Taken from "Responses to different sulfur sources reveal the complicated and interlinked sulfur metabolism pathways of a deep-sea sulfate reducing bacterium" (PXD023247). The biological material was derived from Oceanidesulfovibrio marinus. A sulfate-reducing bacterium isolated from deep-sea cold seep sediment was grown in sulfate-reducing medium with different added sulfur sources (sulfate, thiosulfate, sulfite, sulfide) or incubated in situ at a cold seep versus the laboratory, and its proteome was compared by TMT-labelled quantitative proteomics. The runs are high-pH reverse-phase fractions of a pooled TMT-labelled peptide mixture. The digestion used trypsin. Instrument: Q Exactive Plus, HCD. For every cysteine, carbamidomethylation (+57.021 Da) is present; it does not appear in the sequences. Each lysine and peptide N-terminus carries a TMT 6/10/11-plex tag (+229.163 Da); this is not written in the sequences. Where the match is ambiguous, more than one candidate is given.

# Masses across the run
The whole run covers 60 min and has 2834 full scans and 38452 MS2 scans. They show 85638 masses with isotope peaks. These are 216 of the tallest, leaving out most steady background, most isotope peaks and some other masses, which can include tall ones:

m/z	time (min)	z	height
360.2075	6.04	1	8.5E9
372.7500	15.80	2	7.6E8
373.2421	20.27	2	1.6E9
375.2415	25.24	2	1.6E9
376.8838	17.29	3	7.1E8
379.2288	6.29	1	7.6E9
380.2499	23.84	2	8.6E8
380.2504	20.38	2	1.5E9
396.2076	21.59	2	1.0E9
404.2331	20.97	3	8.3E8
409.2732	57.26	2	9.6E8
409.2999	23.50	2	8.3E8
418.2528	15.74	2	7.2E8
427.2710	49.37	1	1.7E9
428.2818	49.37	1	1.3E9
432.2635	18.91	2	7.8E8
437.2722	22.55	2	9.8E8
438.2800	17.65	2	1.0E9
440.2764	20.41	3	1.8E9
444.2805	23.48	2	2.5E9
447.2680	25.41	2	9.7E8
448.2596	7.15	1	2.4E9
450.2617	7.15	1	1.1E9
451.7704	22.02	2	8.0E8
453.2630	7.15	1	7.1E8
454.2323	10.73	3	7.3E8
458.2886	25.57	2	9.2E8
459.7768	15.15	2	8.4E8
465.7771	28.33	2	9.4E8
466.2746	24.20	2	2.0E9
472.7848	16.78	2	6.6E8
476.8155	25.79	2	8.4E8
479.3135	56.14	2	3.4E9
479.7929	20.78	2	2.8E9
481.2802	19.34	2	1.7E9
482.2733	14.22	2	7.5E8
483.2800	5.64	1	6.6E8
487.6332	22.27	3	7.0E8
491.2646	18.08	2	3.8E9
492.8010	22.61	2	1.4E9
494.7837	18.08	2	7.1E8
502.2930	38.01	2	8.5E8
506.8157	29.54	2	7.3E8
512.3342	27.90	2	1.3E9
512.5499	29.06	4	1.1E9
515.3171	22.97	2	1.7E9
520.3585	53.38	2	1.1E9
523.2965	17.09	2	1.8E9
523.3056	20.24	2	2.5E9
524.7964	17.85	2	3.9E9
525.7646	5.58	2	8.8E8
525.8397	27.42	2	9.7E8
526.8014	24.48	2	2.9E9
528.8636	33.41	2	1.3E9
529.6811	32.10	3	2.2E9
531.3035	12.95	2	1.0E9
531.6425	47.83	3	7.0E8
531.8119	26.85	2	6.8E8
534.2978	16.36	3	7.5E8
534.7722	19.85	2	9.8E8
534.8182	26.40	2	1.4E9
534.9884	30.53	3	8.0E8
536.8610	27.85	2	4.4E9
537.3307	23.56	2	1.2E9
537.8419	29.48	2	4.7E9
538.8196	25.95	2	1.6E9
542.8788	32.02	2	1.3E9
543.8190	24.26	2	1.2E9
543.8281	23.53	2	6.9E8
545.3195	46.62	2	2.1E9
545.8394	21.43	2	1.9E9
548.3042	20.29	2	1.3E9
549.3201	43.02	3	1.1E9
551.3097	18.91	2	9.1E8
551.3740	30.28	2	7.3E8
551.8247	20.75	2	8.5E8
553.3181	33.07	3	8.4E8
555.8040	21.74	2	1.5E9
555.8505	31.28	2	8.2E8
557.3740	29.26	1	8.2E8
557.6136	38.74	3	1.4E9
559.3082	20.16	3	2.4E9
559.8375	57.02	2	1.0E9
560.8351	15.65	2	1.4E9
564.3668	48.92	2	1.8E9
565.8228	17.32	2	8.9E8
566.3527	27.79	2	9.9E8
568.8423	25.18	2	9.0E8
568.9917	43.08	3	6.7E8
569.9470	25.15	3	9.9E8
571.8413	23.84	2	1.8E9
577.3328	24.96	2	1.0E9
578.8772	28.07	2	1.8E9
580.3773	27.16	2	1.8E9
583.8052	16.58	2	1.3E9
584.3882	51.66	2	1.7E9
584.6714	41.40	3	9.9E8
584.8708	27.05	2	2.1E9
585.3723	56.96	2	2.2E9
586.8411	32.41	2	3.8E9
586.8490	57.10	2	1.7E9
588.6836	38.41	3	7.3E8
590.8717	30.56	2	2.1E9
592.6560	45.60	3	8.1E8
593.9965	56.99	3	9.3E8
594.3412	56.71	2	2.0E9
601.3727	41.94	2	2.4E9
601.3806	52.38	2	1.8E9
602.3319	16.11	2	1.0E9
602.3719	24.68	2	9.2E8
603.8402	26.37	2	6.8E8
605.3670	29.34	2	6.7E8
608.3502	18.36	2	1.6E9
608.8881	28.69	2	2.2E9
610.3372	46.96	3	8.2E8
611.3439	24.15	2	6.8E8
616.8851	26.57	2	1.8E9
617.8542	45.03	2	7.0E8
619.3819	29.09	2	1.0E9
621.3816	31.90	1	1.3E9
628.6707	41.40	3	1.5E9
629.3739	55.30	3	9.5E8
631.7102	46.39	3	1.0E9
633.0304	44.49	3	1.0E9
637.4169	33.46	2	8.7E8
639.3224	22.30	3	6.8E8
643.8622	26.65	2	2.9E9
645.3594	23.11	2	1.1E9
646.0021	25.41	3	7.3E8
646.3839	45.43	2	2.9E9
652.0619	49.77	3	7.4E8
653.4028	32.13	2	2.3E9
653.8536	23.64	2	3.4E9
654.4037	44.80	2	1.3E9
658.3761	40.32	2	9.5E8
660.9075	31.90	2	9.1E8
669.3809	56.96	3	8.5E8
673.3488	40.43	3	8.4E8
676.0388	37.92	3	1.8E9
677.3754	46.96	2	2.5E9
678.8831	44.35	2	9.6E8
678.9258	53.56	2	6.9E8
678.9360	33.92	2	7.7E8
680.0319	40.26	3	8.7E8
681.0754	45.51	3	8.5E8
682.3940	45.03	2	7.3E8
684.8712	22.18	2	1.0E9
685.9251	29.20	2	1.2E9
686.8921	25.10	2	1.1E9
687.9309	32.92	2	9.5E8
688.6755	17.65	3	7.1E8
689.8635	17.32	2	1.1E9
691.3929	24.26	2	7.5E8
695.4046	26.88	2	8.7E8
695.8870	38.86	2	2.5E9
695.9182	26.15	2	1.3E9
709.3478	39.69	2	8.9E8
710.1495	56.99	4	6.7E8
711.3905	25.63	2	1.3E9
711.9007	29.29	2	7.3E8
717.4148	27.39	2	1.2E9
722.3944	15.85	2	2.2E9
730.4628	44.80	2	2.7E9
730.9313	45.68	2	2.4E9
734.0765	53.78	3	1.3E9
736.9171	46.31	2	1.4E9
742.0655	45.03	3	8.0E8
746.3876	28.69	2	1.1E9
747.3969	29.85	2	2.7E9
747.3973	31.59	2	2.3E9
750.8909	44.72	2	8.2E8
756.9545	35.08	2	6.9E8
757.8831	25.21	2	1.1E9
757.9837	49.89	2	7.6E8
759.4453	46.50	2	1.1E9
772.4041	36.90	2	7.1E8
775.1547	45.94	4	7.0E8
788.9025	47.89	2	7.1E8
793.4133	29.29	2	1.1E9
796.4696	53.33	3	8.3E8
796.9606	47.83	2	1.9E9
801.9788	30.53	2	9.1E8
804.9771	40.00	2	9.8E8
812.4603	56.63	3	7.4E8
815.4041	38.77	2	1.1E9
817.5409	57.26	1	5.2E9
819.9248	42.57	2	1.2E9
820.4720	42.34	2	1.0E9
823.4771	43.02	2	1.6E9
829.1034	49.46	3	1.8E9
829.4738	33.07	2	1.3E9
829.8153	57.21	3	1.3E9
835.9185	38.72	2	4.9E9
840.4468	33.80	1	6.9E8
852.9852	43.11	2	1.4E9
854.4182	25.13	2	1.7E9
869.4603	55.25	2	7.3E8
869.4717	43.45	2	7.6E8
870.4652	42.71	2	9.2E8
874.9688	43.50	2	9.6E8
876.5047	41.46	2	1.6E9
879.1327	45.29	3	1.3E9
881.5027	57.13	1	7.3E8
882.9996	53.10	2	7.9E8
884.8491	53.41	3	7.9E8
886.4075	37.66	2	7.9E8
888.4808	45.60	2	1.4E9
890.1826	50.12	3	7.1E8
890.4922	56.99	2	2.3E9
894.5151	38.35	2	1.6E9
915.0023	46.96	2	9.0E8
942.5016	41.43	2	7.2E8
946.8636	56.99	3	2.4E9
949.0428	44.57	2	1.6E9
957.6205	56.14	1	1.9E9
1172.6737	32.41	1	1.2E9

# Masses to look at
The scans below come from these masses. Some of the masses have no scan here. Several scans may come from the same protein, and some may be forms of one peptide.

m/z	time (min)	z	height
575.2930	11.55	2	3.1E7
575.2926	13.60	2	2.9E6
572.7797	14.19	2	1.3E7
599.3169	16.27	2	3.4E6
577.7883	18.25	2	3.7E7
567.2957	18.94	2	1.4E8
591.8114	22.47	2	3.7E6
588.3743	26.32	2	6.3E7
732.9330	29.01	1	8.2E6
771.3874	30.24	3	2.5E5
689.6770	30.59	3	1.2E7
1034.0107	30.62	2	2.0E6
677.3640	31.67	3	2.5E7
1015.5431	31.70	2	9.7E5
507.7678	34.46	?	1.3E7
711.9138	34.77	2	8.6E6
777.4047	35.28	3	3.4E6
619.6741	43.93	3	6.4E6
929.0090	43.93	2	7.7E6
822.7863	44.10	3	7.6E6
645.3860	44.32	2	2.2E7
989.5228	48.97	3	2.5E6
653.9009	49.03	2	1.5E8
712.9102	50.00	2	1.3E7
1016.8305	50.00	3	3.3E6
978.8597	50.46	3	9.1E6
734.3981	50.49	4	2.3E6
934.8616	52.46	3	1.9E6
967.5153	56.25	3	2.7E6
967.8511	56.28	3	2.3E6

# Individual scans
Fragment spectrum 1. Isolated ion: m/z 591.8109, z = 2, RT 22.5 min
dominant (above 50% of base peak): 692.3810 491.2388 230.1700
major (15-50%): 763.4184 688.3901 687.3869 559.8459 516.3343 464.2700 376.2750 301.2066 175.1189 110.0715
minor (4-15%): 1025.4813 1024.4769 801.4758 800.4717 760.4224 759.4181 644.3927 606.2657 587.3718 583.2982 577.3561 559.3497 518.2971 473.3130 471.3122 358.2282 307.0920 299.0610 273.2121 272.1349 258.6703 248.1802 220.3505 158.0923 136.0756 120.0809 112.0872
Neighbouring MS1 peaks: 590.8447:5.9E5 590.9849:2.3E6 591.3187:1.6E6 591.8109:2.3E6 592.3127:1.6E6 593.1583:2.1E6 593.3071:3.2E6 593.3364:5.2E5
Peak annotations:
ion	m/z
imm. R-NH3	112.0872
imm. Y	136.0756
y1-NH3+	158.0923
y1+	175.1189
intact tag	230.1700
y2-NH3+	272.1349
a1+	273.2121
b1+	301.2066
b2+	464.2700
y4+	491.2388
b3+	577.3561
parent-NH3++	583.2982
y5+	606.2657
b4+	692.3810
b5+	763.4184
Possible identities:
* AYLN[+0.9840]AMNR (0.99)
Protein: 2-isopropylmalate synthase (leuA, A0A6P1ZK87)

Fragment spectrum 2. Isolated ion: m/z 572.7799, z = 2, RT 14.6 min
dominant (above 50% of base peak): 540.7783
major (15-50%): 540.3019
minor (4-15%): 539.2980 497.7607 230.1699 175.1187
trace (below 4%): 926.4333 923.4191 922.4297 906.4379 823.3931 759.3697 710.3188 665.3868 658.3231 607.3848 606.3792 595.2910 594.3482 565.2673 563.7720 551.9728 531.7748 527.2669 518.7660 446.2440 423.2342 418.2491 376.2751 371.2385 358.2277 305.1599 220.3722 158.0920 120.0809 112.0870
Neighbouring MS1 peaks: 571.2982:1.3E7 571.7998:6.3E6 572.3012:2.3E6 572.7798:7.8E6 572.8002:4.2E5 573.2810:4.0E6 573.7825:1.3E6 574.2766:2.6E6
Peak annotations:
ion	m/z
imm. R-NH3	112.0870
y1-NH3+	158.0920
y1+	175.1187
intact tag	230.1699
y3-CH4SO+	371.2385
parent-CH4SO++	540.7783
parent-H2O++	563.7720
b3+	595.2910
b4+	710.3188
b5+	823.3931
b6-CH4SO+	906.4379
Possible identities:
* SYDDIM[+15.9949]R (0.75)
* none of these (0.25)
Protein: Mechanosensitive ion channel family protein (E8L03_19340, A0ABX6NMJ6), if the peptide is right

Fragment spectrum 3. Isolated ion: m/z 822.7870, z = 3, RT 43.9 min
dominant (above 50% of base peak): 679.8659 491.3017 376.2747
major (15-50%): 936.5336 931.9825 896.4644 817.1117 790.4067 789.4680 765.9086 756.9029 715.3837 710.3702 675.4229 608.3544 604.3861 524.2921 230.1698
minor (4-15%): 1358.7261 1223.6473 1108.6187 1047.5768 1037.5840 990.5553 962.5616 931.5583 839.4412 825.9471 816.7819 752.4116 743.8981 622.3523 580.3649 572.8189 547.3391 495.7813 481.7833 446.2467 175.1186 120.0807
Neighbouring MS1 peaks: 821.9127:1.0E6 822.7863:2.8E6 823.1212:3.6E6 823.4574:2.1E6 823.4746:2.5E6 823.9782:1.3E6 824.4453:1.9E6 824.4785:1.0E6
Peak annotations:
ion	m/z
imm. F	120.0807
intact tag	230.1698
y1+	376.2747
b6++	446.2467
y2+	491.3017
b7++	495.7813
b8++	524.2921
b9++	572.8189
y3+	604.3861
b10++	622.3523
y4+	675.4229
b11++	679.8659
b12++	715.3837
b13-H2O++	756.9029
b13++	765.9086
y5+	789.4680
parent-H2O+++	816.7819
parent-NH3+++	817.1117
b14++	839.4412
b15++	896.4644
b16++	931.9825
y6+	936.5336
a7+	962.5616
b7+	990.5553
y7+	1037.5840
b8+	1047.5768
y8+	1108.6187
y9+	1223.6473
b11+	1358.7261
Possible identities:
* REATFGVGPVDATFNAIDK (0.99)
Protein: 2-isopropylmalate synthase (leuA, A0A6P1ZK87)

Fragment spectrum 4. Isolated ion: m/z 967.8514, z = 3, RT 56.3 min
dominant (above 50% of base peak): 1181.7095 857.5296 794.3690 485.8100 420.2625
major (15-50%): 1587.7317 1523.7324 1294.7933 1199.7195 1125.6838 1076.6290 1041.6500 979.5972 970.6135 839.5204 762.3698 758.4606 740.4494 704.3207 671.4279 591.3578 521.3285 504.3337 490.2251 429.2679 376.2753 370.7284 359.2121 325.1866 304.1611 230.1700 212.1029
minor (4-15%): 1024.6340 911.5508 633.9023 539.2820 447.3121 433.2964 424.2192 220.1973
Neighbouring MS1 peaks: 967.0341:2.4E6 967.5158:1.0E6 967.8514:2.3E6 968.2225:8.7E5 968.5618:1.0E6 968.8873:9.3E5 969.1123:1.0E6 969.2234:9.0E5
Peak annotations:
ion	m/z
intact tag	230.1700
y2+	304.1611
PPSAA internal	424.2192
y4+	490.2251
b4+	671.4279
y6+	704.3207
b5-H2O+	740.4494
b5+	758.4606
y15-CH4SO++	762.3698
y15++	794.3690
b6-H2O+	839.5204
b6+	857.5296
b7+	970.6135
b8+	1041.6500
b10-H2O+	1181.7095
b10+	1199.7195
b11-H2O+	1294.7933
y15-CH4SO+	1523.7324
y15+	1587.7317
Possible identities:
* LTNLSVLAGTIPPSAAVVM[+15.9949]DVDGEER selected as M+2 (0.90)
Protein: 2-isopropylmalate synthase (leuA, A0A6P1ZK87)

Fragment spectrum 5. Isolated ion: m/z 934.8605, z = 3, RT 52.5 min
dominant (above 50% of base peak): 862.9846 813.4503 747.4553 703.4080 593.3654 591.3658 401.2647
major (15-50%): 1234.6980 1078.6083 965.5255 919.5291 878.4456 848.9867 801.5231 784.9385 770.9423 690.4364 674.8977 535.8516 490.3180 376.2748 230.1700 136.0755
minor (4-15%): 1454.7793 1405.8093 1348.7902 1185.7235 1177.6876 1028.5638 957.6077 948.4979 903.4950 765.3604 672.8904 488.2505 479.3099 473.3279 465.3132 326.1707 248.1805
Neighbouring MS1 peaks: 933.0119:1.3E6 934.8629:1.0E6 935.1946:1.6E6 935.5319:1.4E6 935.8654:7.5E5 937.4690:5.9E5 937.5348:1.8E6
Peak annotations:
ion	m/z
imm. Y	136.0755
intact tag	230.1700
y1+	376.2748
b3++	401.2647
b5++	479.3099
GVIW[+31.9898] internal	488.2505
y2+	490.3180
b6++	535.8516
y3+	591.3658
b7++	593.3654
b8++	674.8977
y4+	690.4364
b9++	703.4080
y5+	747.4553
b10++	784.9385
b3+	801.5231
b11++	813.4503
b12++	862.9846
b13++	919.5291
y6-NH3+	948.4979
b5+	957.6077
y6+	965.5255
b14++	1028.5638
y7+	1078.6083
y8+	1177.6876
b7+	1185.7235
y9+	1234.6980
b8+	1348.7902
b9+	1405.8093
y11+	1454.7793
Possible identities:
* KVDGVLDYGYGVIW[+31.9898]GVTNK (0.90)
Protein: PEGA domain-containing protein (E8L03_03875, A0ABX6NKT9)

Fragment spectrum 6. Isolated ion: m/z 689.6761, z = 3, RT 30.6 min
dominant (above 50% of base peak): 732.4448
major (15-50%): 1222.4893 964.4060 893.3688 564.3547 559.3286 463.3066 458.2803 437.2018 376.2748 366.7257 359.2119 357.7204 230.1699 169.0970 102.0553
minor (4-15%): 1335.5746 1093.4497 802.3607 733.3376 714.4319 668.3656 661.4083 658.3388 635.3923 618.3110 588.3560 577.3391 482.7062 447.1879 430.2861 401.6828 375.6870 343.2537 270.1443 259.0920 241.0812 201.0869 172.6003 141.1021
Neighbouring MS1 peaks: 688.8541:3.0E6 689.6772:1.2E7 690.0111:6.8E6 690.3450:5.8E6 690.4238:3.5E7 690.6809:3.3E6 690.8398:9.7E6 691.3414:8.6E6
Peak annotations:
ion	m/z
imm. E	102.0553
PA-CO internal	141.1021
PA internal	169.0970
AE internal	201.0869
intact tag	230.1699
EE-H2O internal	241.0812
EE internal	259.0920
PAT internal	270.1443
b1+	343.2537
y5-H2O++	357.7204
y5++	366.7257
y1+	376.2748
y2+	463.3066
y3+	564.3547
b3+	618.3110
y4+	635.3923
y5-H2O+	714.4319
y5+	732.4448
b4+	733.3376
b5+	893.3688
b6+	964.4060
b7+	1093.4497
b8+	1222.4893
b9+	1335.5746
Possible identities:
* LCDDCAEEIPATSK (0.98)
Protein: General secretion pathway protein GspE (DQK91_08705, A0A6P1ZHJ6)

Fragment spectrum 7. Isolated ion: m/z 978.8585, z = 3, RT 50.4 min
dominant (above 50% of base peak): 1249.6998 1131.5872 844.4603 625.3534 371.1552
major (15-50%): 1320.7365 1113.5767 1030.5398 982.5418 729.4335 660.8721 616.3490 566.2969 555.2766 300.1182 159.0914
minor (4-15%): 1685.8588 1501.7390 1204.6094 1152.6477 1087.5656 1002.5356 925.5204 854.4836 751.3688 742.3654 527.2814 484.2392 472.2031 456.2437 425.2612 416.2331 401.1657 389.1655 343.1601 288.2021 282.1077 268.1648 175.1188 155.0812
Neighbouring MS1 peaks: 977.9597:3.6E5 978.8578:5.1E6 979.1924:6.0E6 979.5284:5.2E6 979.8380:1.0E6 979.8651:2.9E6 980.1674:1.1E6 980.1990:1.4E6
Peak annotations:
ion	m/z
PG internal	155.0812
imm. W	159.0914
y1+	175.1188
PGL internal	268.1648
PSD-H2O internal	282.1077
y2+	288.2021
PSD internal	300.1182
PSDA internal	371.1552
TPSD internal	401.1657
b2+	416.2331
y3+	425.2612
PSDAI internal	484.2392
PSDAIA internal	555.2766
b4+	616.3490
y12++	625.3534
y13++	660.8721
b5+	729.4335
b6+	844.4603
y7+	854.4836
y8+	925.5204
y9+	982.5418
b7+	1030.5398
b8-H2O+	1113.5767
b8+	1131.5872
y11+	1152.6477
y12+	1249.6998
y13+	1320.7365
b12+	1501.7390
b14+	1685.8588
Possible identities:
* ADTVIDWTPSDAIAPGLGATNTIHIR (0.99)
Protein: PEGA domain-containing protein (E8L03_03875, A0ABX6NKT9)

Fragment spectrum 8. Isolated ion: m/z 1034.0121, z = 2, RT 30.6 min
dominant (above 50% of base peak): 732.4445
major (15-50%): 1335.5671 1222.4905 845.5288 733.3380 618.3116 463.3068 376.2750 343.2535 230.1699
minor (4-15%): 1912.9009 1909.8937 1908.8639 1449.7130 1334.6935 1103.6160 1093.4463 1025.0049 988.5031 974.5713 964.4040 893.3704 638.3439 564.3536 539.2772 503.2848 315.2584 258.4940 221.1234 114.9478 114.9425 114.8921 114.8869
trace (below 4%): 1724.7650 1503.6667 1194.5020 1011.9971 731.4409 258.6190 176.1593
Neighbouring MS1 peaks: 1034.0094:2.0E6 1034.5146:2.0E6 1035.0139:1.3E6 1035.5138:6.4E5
The same neutral mass as scan 6, in a different charge state and at about the same time. The peaks in common include that scan's b6+, b7+, b8+, b9+, y1+, y2+, y3+ and y5+.
Peak annotations:
ion	m/z
intact tag	230.1699
a1+	315.2584
b1+	343.2535
y1+	376.2750
y2+	463.3068
b2+	503.2848
y3+	564.3536
b3+	618.3116
y5+	732.4445
b4+	733.3380
y6+	845.5288
b5+	893.3704
b6+	964.4040
y7+	974.5713
parent-H2O++	1025.0049
b7+	1093.4463
y8+	1103.6160
a8+	1194.5020
b8+	1222.4905
b9+	1335.5671
y11+	1449.7130
b11+	1503.6667
y13+	1724.7650
Possible identities:
* LCDDCAEEIPATSK (0.99)
Protein: General secretion pathway protein GspE (DQK91_08705, A0A6P1ZHJ6)

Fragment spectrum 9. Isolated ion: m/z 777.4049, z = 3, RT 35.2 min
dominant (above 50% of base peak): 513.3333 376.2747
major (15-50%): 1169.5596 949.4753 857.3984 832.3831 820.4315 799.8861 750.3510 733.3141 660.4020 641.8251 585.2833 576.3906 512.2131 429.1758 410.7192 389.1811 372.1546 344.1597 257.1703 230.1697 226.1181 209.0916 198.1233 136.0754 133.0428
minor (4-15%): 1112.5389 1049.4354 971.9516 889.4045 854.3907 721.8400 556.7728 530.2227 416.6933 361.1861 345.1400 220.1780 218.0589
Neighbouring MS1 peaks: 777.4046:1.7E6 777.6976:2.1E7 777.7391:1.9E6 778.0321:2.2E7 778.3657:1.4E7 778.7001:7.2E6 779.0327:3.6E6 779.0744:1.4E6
Peak annotations:
ion	m/z
imm. Y	136.0754
intact tag	230.1697
y1+	376.2747
y3+	576.3906
b5+	854.3907
Possible identities:
* SMDYQVEAGSENTLTVK (0.60)
* none of these (0.40)
Protein: PEGA domain-containing protein (E8L03_03875, A0ABX6NKT9), if the peptide is right

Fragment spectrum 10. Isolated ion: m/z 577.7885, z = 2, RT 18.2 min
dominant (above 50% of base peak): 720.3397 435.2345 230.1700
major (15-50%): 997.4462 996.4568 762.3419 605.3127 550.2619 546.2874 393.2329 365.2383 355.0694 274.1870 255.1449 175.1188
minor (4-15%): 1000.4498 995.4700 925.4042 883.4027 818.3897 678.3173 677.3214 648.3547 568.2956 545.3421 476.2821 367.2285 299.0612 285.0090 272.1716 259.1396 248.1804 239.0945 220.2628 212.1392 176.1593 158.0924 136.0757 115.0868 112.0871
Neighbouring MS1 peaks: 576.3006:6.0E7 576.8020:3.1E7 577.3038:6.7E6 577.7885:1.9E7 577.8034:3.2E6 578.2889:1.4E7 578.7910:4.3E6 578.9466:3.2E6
Peak annotations:
ion	m/z
imm. R-NH3	112.0871
imm. Y	136.0757
y1-NH3+	158.0924
y1+	175.1188
intact tag	230.1700
y2-NH3+	255.1449
y2+	272.1716
a1+	365.2383
b1+	393.2329
y3+	435.2345
y4+	550.2619
b3+	605.3127
b4+	720.3397
y6+	762.3419
b5+	883.4027
Possible identities:
* YPDDYPR (0.99)
Protein: DNA 3'-5' helicase (DQK91_10835, A0A6P1ZFX8)

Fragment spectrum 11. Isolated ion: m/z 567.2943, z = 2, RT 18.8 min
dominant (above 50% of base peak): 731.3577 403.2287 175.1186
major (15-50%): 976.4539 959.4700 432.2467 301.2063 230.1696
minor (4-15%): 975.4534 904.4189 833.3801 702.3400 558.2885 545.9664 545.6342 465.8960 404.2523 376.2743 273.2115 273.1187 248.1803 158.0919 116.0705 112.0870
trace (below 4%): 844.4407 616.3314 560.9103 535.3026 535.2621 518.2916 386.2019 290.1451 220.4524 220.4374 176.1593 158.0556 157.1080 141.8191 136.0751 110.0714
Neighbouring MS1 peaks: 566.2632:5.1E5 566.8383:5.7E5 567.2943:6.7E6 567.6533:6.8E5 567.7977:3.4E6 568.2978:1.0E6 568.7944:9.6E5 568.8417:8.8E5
Peak annotations:
ion	m/z
imm. R-NH3	112.0870
y1-H2O+	157.1080
y1-NH3+	158.0919
y1+	175.1186
intact tag	230.1696
y2-NH3+	273.1187
a1+	273.2115
y2+	290.1451
b1+	301.2063
y3-NH3+	386.2019
y3+	403.2287
a2+	404.2523
b2+	432.2467
parent-H2O++	558.2885
b4+	616.3314
y6+	702.3400
b5+	731.3577
y7+	833.3801
b6+	844.4407
b7+	959.4700
Possible identities:
* AMPSDIDR (0.99)
Protein: 2-isopropylmalate synthase (leuA, A0A6P1ZK87)

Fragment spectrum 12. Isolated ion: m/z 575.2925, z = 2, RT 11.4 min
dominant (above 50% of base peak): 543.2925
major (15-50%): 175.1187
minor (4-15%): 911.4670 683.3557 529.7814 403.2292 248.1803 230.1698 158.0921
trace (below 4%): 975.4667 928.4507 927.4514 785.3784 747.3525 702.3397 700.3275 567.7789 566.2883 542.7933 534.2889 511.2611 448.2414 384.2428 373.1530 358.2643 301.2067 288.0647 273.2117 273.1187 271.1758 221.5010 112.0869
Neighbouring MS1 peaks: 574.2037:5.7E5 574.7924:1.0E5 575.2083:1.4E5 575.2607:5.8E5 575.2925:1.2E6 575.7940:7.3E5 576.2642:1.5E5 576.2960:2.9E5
Relative to scan 11, the neutral mass is about 16.00 Da heavier. Shared peaks include that scan's b1+, y1+, y3+ and y6+. Shifted by that mass: that scan's b2+ to 448.2414, b5+ to 747.3525, b7+ to 975.4667.
Peak annotations:
ion	m/z
imm. R-NH3	112.0869
y1-NH3+	158.0921
y1+	175.1187
intact tag	230.1698
y2-NH3+	273.1187
a1+	273.2117
b1+	301.2067
b2-CH4SO+	384.2428
y3+	403.2292
b2+	448.2414
parent-CH4SO++	543.2925
parent-H2O++	566.2883
b5-CH4SO+	683.3557
y6+	702.3397
b5+	747.3525
y7-CH4SO+	785.3784
b7-CH4SO+	911.4670
b7+	975.4667
Possible identities:
* AM[+15.9949]PSDIDR (0.99)
Protein: 2-isopropylmalate synthase (leuA, A0A6P1ZK87)

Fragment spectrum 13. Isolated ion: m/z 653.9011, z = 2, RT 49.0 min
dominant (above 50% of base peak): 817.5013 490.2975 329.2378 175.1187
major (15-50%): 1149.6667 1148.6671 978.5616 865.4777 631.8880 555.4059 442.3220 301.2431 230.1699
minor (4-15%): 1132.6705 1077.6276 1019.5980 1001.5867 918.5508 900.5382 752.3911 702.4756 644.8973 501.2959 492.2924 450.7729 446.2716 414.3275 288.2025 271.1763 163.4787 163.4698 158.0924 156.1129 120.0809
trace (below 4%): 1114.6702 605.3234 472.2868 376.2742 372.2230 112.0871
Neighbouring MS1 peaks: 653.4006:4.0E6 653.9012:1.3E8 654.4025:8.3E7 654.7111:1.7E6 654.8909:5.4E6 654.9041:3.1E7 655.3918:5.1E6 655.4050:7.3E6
Peak annotations:
ion	m/z
imm. R-NH3	112.0871
imm. F	120.0809
y1-NH3+	158.0924
y1+	175.1187
intact tag	230.1699
y2-NH3+	271.1763
y2+	288.2025
a1+	301.2431
b1+	329.2378
y3-NH3+	372.2230
a2+	414.3275
b2+	442.3220
y4-H2O+	472.2868
y4+	490.2975
b3+	555.4059
y5+	605.3234
parent-H2O++	644.8973
b4+	702.4756
y6+	752.3911
b5+	817.5013
y7+	865.4777
b6-H2O+	900.5382
b6+	918.5508
y8+	978.5616
b7-H2O+	1001.5867
b7+	1019.5980
b8-H2O+	1114.6702
b8+	1132.6705
Possible identities:
* VIIFDTTLR (0.99)
Protein: 2-isopropylmalate synthase (leuA, A0A6P1ZK87)

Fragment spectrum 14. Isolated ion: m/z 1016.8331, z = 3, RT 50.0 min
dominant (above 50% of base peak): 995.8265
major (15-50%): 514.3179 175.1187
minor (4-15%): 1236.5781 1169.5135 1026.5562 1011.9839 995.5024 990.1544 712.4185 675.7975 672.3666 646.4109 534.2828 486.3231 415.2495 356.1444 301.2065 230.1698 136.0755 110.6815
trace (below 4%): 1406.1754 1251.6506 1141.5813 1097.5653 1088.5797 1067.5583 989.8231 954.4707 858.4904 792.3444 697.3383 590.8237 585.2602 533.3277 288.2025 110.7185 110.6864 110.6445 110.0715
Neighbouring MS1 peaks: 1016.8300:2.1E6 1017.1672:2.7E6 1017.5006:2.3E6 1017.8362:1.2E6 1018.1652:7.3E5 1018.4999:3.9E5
Peak annotations:
ion	m/z
imm. H	110.0715
imm. Y	136.0755
y1+	175.1187
intact tag	230.1698
y2+	288.2025
b3+	533.3277
b4+	646.4109
y6+	672.3666
y13++	697.3383
b6+	858.4904
b15++	954.4707
b16++	1011.9839
y10+	1026.5562
b8+	1088.5797
y11+	1141.5813
b9+	1251.6506
Possible identities:
* GVFLPDTEYLGFSHDDPGTVPASELR (0.90)
Protein: GyrI-like domain-containing protein (E8L03_16795, A0ABX6NKB6)

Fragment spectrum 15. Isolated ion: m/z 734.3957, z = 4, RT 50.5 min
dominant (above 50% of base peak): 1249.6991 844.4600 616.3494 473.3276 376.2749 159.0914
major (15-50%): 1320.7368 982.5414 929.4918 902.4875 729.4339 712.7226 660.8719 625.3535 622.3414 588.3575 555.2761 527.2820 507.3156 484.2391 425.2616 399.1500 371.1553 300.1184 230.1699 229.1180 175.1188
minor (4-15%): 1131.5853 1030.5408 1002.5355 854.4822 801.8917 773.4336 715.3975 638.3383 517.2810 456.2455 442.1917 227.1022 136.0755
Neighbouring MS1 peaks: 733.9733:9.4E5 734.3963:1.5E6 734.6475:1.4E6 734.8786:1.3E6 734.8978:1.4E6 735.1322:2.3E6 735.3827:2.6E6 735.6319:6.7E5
The same neutral mass as scan 7, at another charge and at about the same time. The peaks in common include scan 7's y1+, y3+, y7+, y9+, y12+, y12++, y13+ and y13++.
Peak annotations:
ion	m/z
imm. W	159.0914
y1+	175.1188
ID internal	229.1180
intact tag	230.1699
PSD internal	300.1184
PSDA internal	371.1553
y3+	425.2616
PSDAI internal	484.2391
b3+	517.2810
PSDAIA internal	555.2761
a4+	588.3575
b4+	616.3494
y12++	625.3535
y13++	660.8719
b5+	729.4339
b6+	844.4600
y7+	854.4822
y18++	902.4875
y9+	982.5414
b7+	1030.5408
b8+	1131.5853
y12+	1249.6991
y13+	1320.7368
Possible identities:
* ADTVIDWTPSDAIAPGLGATNTIHIR (0.90)
Protein: PEGA domain-containing protein (E8L03_03875, A0ABX6NKT9)

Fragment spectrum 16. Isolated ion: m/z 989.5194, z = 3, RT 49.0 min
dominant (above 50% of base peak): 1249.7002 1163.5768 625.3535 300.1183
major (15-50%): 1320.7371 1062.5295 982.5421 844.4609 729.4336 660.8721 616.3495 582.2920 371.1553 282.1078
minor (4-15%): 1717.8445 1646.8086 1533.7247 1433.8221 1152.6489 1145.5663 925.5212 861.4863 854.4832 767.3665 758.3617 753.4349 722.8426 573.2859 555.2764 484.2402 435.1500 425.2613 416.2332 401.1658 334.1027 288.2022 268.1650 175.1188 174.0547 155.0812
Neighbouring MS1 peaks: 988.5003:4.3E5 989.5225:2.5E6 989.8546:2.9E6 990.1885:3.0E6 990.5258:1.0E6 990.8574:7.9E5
Compared with scan 15, the neutral mass is about 31.98 Da heavier. The peaks in common include that scan's y1+, y3+, y7+, y9+, y12+, y12++, y13+ and y13++. Moved by the same mass: scan 15's b7+ to 1062.5295, b8+ to 1163.5768.
Peak annotations:
ion	m/z
PG internal	155.0812
y1+	175.1188
PGL internal	268.1650
PSD-H2O internal	282.1078
y2+	288.2022
PSD internal	300.1183
DW[+31.9898] internal	334.1027
PSDA internal	371.1553
TPSD internal	401.1658
b2+	416.2332
y3+	425.2613
DW[+31.9898]T internal	435.1500
PSDAI internal	484.2402
PSDAIA internal	555.2764
b4+	616.3495
y12++	625.3535
y13++	660.8721
b5+	729.4336
y6+	753.4349
b6+	844.4609
y7+	854.4832
y8+	925.5212
y9+	982.5421
b7+	1062.5295
b8-H2O+	1145.5663
y11+	1152.6489
b8+	1163.5768
y12+	1249.7002
y13+	1320.7371
y14+	1433.8221
b12+	1533.7247
b13+	1646.8086
b14+	1717.8445
Possible identities:
* ADTVIDW[+31.9898]TPSDAIAPGLGATNTIHIR (0.90)
Protein: PEGA domain-containing protein (E8L03_03875, A0ABX6NKT9)

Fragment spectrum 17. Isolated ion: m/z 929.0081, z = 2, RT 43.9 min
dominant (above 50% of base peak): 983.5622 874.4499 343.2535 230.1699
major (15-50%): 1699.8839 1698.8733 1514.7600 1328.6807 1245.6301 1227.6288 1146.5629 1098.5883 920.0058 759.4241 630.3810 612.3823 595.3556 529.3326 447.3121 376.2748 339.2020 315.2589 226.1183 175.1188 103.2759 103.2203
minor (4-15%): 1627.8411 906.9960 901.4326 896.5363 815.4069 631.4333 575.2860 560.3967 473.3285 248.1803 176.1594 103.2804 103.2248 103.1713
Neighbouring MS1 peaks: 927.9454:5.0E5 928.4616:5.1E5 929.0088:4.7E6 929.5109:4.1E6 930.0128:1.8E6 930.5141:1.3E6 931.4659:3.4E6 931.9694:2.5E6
Peak annotations:
ion	m/z
y1+	175.1188
PQ internal	226.1183
intact tag	230.1699
a1+	315.2589
PQI internal	339.2020
b1+	343.2535
b2+	529.3326
y5-NH3+	595.3556
y5+	612.3823
b3+	630.3810
b4+	759.4241
b5+	874.4499
y9+	896.5363
parent-H2O++	920.0058
y10+	983.5622
y11+	1098.5883
b9+	1146.5629
y12+	1227.6288
b10+	1245.6301
y13+	1328.6807
y14+	1514.7600
Possible identities:
* LWTEDSGGAVPQIVR (0.99)
Protein: DNA 3'-5' helicase (DQK91_10835, A0A6P1ZFX8)

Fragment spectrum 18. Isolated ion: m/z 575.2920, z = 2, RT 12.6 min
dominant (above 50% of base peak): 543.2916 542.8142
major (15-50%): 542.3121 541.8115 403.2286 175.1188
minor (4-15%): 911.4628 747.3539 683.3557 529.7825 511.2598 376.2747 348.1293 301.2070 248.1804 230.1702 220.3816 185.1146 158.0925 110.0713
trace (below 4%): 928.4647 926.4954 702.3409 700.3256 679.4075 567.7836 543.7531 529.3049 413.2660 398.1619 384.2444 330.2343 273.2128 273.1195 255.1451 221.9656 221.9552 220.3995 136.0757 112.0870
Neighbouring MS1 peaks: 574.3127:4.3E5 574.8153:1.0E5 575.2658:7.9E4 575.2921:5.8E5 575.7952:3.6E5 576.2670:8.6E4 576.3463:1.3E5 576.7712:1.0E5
The same precursor as scan 12. The peaks in common include scan 12's b1+, b5+, y1+, y3+ and y6+.
Peak annotations:
ion	m/z
imm. R-NH3	112.0870
y1-NH3+	158.0925
y1+	175.1188
intact tag	230.1702
y2-NH3+	273.1195
a1+	273.2128
b1+	301.2070
b2-CH4SO+	384.2444
y3+	403.2286
parent-CH4SO++	543.2916
b5-CH4SO+	683.3557
y6+	702.3409
b5+	747.3539
b7-CH4SO+	911.4628
Possible identities:
* AM[+15.9949]PSDIDR (0.99)
Protein: 2-isopropylmalate synthase (leuA, A0A6P1ZK87)

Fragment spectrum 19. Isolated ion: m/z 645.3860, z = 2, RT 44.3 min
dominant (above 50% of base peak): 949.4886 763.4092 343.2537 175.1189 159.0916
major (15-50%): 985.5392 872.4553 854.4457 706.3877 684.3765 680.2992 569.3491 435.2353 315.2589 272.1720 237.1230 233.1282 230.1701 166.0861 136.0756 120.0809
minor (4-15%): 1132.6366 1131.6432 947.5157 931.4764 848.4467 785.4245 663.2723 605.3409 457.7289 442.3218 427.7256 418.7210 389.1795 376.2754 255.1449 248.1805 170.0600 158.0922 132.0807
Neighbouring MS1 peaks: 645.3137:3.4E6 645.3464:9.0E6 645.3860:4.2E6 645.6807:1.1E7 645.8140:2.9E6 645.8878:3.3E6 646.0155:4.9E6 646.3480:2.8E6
Peak annotations:
ion	m/z
y1-NH3+	158.0922
y1+	175.1189
intact tag	230.1701
a1+	315.2589
b1+	343.2537
b2+	442.3218
y8+	848.4467
y9+	947.5157
Possible identities:
* LVTSLLSGDR (0.90)
Protein: DNA 3'-5' helicase (DQK91_10835, A0A6P1ZFX8)

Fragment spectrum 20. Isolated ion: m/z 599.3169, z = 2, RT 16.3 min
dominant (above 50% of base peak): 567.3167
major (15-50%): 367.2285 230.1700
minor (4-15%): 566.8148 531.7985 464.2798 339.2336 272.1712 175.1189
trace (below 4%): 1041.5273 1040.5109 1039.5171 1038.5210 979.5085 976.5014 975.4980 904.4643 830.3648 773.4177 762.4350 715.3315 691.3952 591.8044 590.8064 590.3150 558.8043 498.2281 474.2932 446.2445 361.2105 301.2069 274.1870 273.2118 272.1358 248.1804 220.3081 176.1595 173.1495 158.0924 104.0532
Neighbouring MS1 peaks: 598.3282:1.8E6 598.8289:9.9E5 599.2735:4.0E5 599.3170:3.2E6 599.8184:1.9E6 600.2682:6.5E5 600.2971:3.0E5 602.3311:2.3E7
Peak annotations:
ion	m/z
imm. M	104.0532
y1-NH3+	158.0924
y1+	175.1189
intact tag	230.1700
y2-NH3+	272.1358
a1+	273.2118
b1+	301.2069
parent-CH4SO++	567.3167
parent-H2O++	590.3150
parent-NH3++	590.8064
b4+	691.3952
b5+	762.4350
Possible identities:
* AYLNAM[+15.9949]NR (0.90)
Protein: 2-isopropylmalate synthase (leuA, A0A6P1ZK87)

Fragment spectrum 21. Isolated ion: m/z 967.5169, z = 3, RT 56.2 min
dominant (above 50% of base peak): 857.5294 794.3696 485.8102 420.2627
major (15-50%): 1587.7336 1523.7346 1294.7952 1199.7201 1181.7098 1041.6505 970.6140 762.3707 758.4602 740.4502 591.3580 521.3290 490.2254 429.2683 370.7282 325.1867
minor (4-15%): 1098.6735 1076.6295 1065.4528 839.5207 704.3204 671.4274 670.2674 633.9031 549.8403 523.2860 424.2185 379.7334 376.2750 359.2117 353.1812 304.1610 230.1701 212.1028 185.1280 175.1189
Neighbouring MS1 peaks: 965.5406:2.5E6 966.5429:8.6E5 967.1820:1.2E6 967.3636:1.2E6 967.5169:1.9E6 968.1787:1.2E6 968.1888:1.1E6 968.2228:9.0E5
Peak annotations:
ion	m/z
y1+	175.1189
LA internal	185.1280
intact tag	230.1701
y2+	304.1610
PPSA internal	353.1812
PPSAA internal	424.2185
y4+	490.2254
PPSAAV internal	523.2860
b4+	671.4274
y6+	704.3204
b5-H2O+	740.4502
b5+	758.4602
y15-CH4SO++	762.3707
y15++	794.3696
b6-H2O+	839.5207
b6+	857.5294
b7+	970.6140
b8+	1041.6505
y9+	1065.4528
b9+	1098.6735
b10-H2O+	1181.7098
b10+	1199.7201
b11-H2O+	1294.7952
y15-CH4SO+	1523.7346
y15+	1587.7336
Possible identities:
* LTNLSVLAGTIPPSAAVVM[+15.9949]DVDGEER selected as M+1 (0.99)
Protein: 2-isopropylmalate synthase (leuA, A0A6P1ZK87)

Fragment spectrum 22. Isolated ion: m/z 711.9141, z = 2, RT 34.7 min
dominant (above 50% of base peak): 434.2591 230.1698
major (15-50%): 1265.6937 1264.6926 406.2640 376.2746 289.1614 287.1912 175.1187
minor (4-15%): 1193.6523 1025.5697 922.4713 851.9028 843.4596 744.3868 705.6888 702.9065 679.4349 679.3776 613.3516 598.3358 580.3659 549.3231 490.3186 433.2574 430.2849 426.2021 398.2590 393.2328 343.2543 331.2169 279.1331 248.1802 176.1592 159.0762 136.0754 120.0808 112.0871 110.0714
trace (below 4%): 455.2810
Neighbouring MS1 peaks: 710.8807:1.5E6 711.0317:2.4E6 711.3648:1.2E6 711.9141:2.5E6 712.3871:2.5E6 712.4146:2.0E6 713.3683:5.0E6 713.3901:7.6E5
Peak annotations:
ion	m/z
imm. F	120.0808
intact tag	230.1698
y1+	376.2746
b2+	398.2590
b3+	455.2810
y3+	580.3659
b5+	613.3516
y4+	679.4349
parent-H2O++	702.9065
b6+	744.3868
b7+	843.4596
y8+	1025.5697
Possible identities:
* PAGGTMVGFK (0.99)
Protein: PEGA domain-containing protein (E8L03_03875, A0ABX6NKT9)

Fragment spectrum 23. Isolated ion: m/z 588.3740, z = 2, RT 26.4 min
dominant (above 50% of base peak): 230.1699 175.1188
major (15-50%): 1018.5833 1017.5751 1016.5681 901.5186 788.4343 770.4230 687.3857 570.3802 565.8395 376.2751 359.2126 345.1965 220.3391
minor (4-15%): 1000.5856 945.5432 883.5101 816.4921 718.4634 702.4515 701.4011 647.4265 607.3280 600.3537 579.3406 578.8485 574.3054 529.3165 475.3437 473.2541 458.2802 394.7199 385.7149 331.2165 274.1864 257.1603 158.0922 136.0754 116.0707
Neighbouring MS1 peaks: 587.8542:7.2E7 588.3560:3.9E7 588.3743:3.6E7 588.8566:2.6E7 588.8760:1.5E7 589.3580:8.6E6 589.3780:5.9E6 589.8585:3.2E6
Peak annotations:
ion	m/z
intact tag	230.1699
b1+	345.1965
y1+	376.2751
b2+	458.2802
y2+	475.3437
b3+	529.3165
b4+	600.3537
y4+	647.4265
b5+	701.4011
y5+	718.4634
Possible identities:
* DIAATVK (0.90)
Protein: 2-isopropylmalate synthase (leuA, A0A6P1ZK87)

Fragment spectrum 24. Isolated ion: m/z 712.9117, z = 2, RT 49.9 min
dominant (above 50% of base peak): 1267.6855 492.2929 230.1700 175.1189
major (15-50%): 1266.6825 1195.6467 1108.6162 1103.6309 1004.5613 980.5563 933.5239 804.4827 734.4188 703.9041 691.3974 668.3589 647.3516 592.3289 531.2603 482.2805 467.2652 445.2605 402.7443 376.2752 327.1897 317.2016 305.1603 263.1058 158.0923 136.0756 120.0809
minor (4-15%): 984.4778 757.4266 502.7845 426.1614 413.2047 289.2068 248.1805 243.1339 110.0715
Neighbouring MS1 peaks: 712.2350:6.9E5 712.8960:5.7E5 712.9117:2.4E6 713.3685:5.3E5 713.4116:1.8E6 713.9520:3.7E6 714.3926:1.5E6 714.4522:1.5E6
Peak annotations:
ion	m/z
imm. F	120.0809
y1-NH3+	158.0923
y1+	175.1189
intact tag	230.1700
IE internal	243.1339
a1+	289.2068
y2-NH3+	305.1603
b1+	317.2016
b2+	445.2605
y4+	492.2929
b3+	592.3289
b4+	691.3974
parent-H2O++	703.9041
y6+	734.4188
b5+	804.4827
b6+	933.5239
y8+	980.5563
b7+	1004.5613
b8+	1103.6309
y9+	1108.6162
Possible identities:
* SQFVIEAVFR (0.99)
Protein: PEGA domain-containing protein (E8L03_03875, A0ABX6NKT9)

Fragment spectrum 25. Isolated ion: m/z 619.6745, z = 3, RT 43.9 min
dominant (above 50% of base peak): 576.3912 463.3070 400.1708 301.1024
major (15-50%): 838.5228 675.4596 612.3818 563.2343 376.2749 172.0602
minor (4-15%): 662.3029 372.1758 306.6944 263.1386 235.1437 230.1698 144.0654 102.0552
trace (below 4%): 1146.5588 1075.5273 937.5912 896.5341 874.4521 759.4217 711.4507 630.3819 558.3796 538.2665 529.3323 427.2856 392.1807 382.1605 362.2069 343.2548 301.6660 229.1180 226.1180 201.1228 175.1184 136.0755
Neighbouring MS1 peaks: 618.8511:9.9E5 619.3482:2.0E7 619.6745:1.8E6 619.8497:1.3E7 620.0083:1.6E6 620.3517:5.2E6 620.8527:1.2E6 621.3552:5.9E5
The same neutral mass as scan 17, in a different charge state and at about the same time. Shared peaks include scan 17's b2+, b3+, b4+, b5+, b9+, y1+, y5+ and y9+.
Peak annotations:
ion	m/z
imm. E	102.0552
y1+	175.1184
intact tag	230.1698
y5++	306.6944
b1+	343.2548
b2+	529.3323
y5+	612.3818
b3+	630.3819
y6+	711.4507
b4+	759.4217
b5+	874.4521
y9+	896.5341
b8+	1075.5273
b9+	1146.5588
Possible identities:
* LWTEDSGGAVPQIVR (0.90)
Protein: DNA 3'-5' helicase (DQK91_10835, A0A6P1ZFX8)

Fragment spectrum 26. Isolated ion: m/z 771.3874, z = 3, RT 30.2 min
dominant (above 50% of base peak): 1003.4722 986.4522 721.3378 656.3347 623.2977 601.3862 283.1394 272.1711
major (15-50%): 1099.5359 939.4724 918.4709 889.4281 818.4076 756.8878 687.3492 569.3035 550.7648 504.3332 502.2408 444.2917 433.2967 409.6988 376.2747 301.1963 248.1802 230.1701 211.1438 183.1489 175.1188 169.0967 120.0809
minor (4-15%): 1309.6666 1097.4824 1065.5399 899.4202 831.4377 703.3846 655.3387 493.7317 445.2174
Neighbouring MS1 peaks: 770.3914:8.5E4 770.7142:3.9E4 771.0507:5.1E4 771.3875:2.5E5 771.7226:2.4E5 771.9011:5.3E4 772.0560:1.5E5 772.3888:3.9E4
Peak annotations:
ion	m/z
PA internal	169.0967
y1+	175.1188
PL-CO internal	183.1489
PL internal	211.1438
intact tag	230.1701
y2+	272.1711
PAN internal	283.1394
y9++	493.7317
y5+	569.3035
y12++	655.3387
y6+	656.3347
b4+	721.3378
b6+	889.4281
y8+	899.4202
b7-CH4SO+	939.4724
y9+	986.4522
b7+	1003.4722
y10+	1099.5359
y12+	1309.6666
Possible identities:
* M[+15.9949]QTDPANPLLSQDSPAEPR (0.99)
Protein: General secretion pathway protein GspE (DQK91_08705, A0A6P1ZHJ6)

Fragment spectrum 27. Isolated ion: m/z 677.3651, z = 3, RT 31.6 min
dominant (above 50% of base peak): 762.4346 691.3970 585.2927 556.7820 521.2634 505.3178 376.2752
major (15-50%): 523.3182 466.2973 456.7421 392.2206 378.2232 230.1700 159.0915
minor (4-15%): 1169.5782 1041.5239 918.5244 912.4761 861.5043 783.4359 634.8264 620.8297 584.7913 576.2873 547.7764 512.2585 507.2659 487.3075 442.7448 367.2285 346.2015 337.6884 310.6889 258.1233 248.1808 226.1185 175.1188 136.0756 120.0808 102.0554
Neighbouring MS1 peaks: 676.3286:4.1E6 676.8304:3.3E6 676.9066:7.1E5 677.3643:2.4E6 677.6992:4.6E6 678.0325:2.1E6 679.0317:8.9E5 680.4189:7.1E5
Peak annotations:
ion	m/z
imm. E	102.0554
imm. Y	136.0756
imm. W	159.0915
intact tag	230.1700
AW internal	258.1233
b4++	310.6889
y3-NH3++	337.6884
y3++	346.2015
b1+	367.2285
y1+	376.2752
b5++	392.2206
b6++	456.7421
b2+	466.2973
y2-H2O+	487.3075
y2+	505.3178
b7-H2O++	512.2585
b7++	521.2634
b3+	523.3182
b8-H2O++	547.7764
b8++	556.7820
b9-H2O++	576.2873
b9++	585.2927
b10++	634.8264
y3+	691.3970
y4+	762.4346
b5+	783.4359
y5+	861.5043
b6+	912.4761
y6+	918.5244
b7+	1041.5239
b9+	1169.5782
Possible identities:
* HVGPYEEAGVAWEK (0.99)
Protein: GyrI-like domain-containing protein (E8L03_16795, A0ABX6NKB6)

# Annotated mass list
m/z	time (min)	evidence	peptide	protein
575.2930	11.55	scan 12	AM[+15.9949]PSDIDR	leuA
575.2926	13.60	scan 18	AM[+15.9949]PSDIDR	leuA
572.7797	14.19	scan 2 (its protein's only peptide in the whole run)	SYDDIM[+15.9949]R (uncertain)	Mechanosensitive ion channel family protein (A0ABX6NMJ6), if the peptide is right (rests on one peptide)
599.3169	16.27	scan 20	AYLNAM[+15.9949]NR	leuA
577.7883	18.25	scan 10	YPDDYPR	DNA 3'-5' helicase (A0A6P1ZFX8)
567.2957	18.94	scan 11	AMPSDIDR	leuA
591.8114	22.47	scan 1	AYLN[+0.9840]AMNR	leuA
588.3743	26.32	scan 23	DIAATVK	leuA
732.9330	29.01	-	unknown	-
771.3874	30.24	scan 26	M[+15.9949]QTDPANPLLSQDSPAEPR	General secretion pathway protein GspE (A0A6P1ZHJ6)
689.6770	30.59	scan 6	LCDDCAEEIPATSK	General secretion pathway protein GspE (A0A6P1ZHJ6)
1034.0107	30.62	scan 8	LCDDCAEEIPATSK	General secretion pathway protein GspE (A0A6P1ZHJ6)
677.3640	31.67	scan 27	HVGPYEEAGVAWEK	GyrI-like domain-containing protein (A0ABX6NKB6)
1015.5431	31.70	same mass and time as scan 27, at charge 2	HVGPYEEAGVAWEK	GyrI-like domain-containing protein (A0ABX6NKB6)
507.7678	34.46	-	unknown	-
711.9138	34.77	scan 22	PAGGTMVGFK	PEGA domain-containing protein (A0ABX6NKT9)
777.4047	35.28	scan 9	SMDYQVEAGSENTLTVK (uncertain)	PEGA domain-containing protein (A0ABX6NKT9), if the peptide is right
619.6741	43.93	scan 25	LWTEDSGGAVPQIVR	DNA 3'-5' helicase (A0A6P1ZFX8)
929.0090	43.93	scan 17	LWTEDSGGAVPQIVR	DNA 3'-5' helicase (A0A6P1ZFX8)
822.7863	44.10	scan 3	REATFGVGPVDATFNAIDK	leuA
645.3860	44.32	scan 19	LVTSLLSGDR	DNA 3'-5' helicase (A0A6P1ZFX8)
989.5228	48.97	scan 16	ADTVIDW[+31.9898]TPSDAIAPGLGATNTIHIR	PEGA domain-containing protein (A0ABX6NKT9)
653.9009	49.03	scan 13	VIIFDTTLR	leuA
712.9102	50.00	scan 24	SQFVIEAVFR	PEGA domain-containing protein (A0ABX6NKT9)
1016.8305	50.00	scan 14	GVFLPDTEYLGFSHDDPGTVPASELR	GyrI-like domain-containing protein (A0ABX6NKB6)
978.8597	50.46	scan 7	ADTVIDWTPSDAIAPGLGATNTIHIR	PEGA domain-containing protein (A0ABX6NKT9)
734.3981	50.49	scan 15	ADTVIDWTPSDAIAPGLGATNTIHIR	PEGA domain-containing protein (A0ABX6NKT9)
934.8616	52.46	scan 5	KVDGVLDYGYGVIW[+31.9898]GVTNK	PEGA domain-containing protein (A0ABX6NKT9)
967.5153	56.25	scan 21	LTNLSVLAGTIPPSAAVVM[+15.9949]DVDGEER selected as M+1	leuA
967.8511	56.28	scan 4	LTNLSVLAGTIPPSAAVVM[+15.9949]DVDGEER selected as M+2	leuA

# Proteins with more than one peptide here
- Scans 1, 3, 4, 11, 12, 13, 18, 20, 21 and 23: 6 peptides of 2-isopropylmalate synthase (leuA, A0A6P1ZK87). These scans cover residues 5-13, 60-66, 76-83, 392-436 and 489-496 of its 509 residues.
- Scans 5, 7, 15, 16, 22 and 24: 4 peptides of PEGA domain-containing protein (E8L03_03875, A0ABX6NKT9). These scans cover residues 200-228, 253-278 and 300-309 of its 327 residues. Scan 9 may belong here too.
- Scans 6, 8 and 26: 2 peptides of General secretion pathway protein GspE (DQK91_08705, A0A6P1ZHJ6). These scans cover residues 1-19 and 479-492 of its 588 residues.
- Scans 10, 17, 19 and 25: 3 peptides of DNA 3'-5' helicase (DQK91_10835, A0A6P1ZFX8). These scans cover residues 314-328, 430-439 and 488-494 of its 726 residues.
- Scans 14 and 27: 2 peptides of GyrI-like domain-containing protein (E8L03_16795, A0ABX6NKB6). These scans cover residues 18-31 and 40-65 of its 153 residues.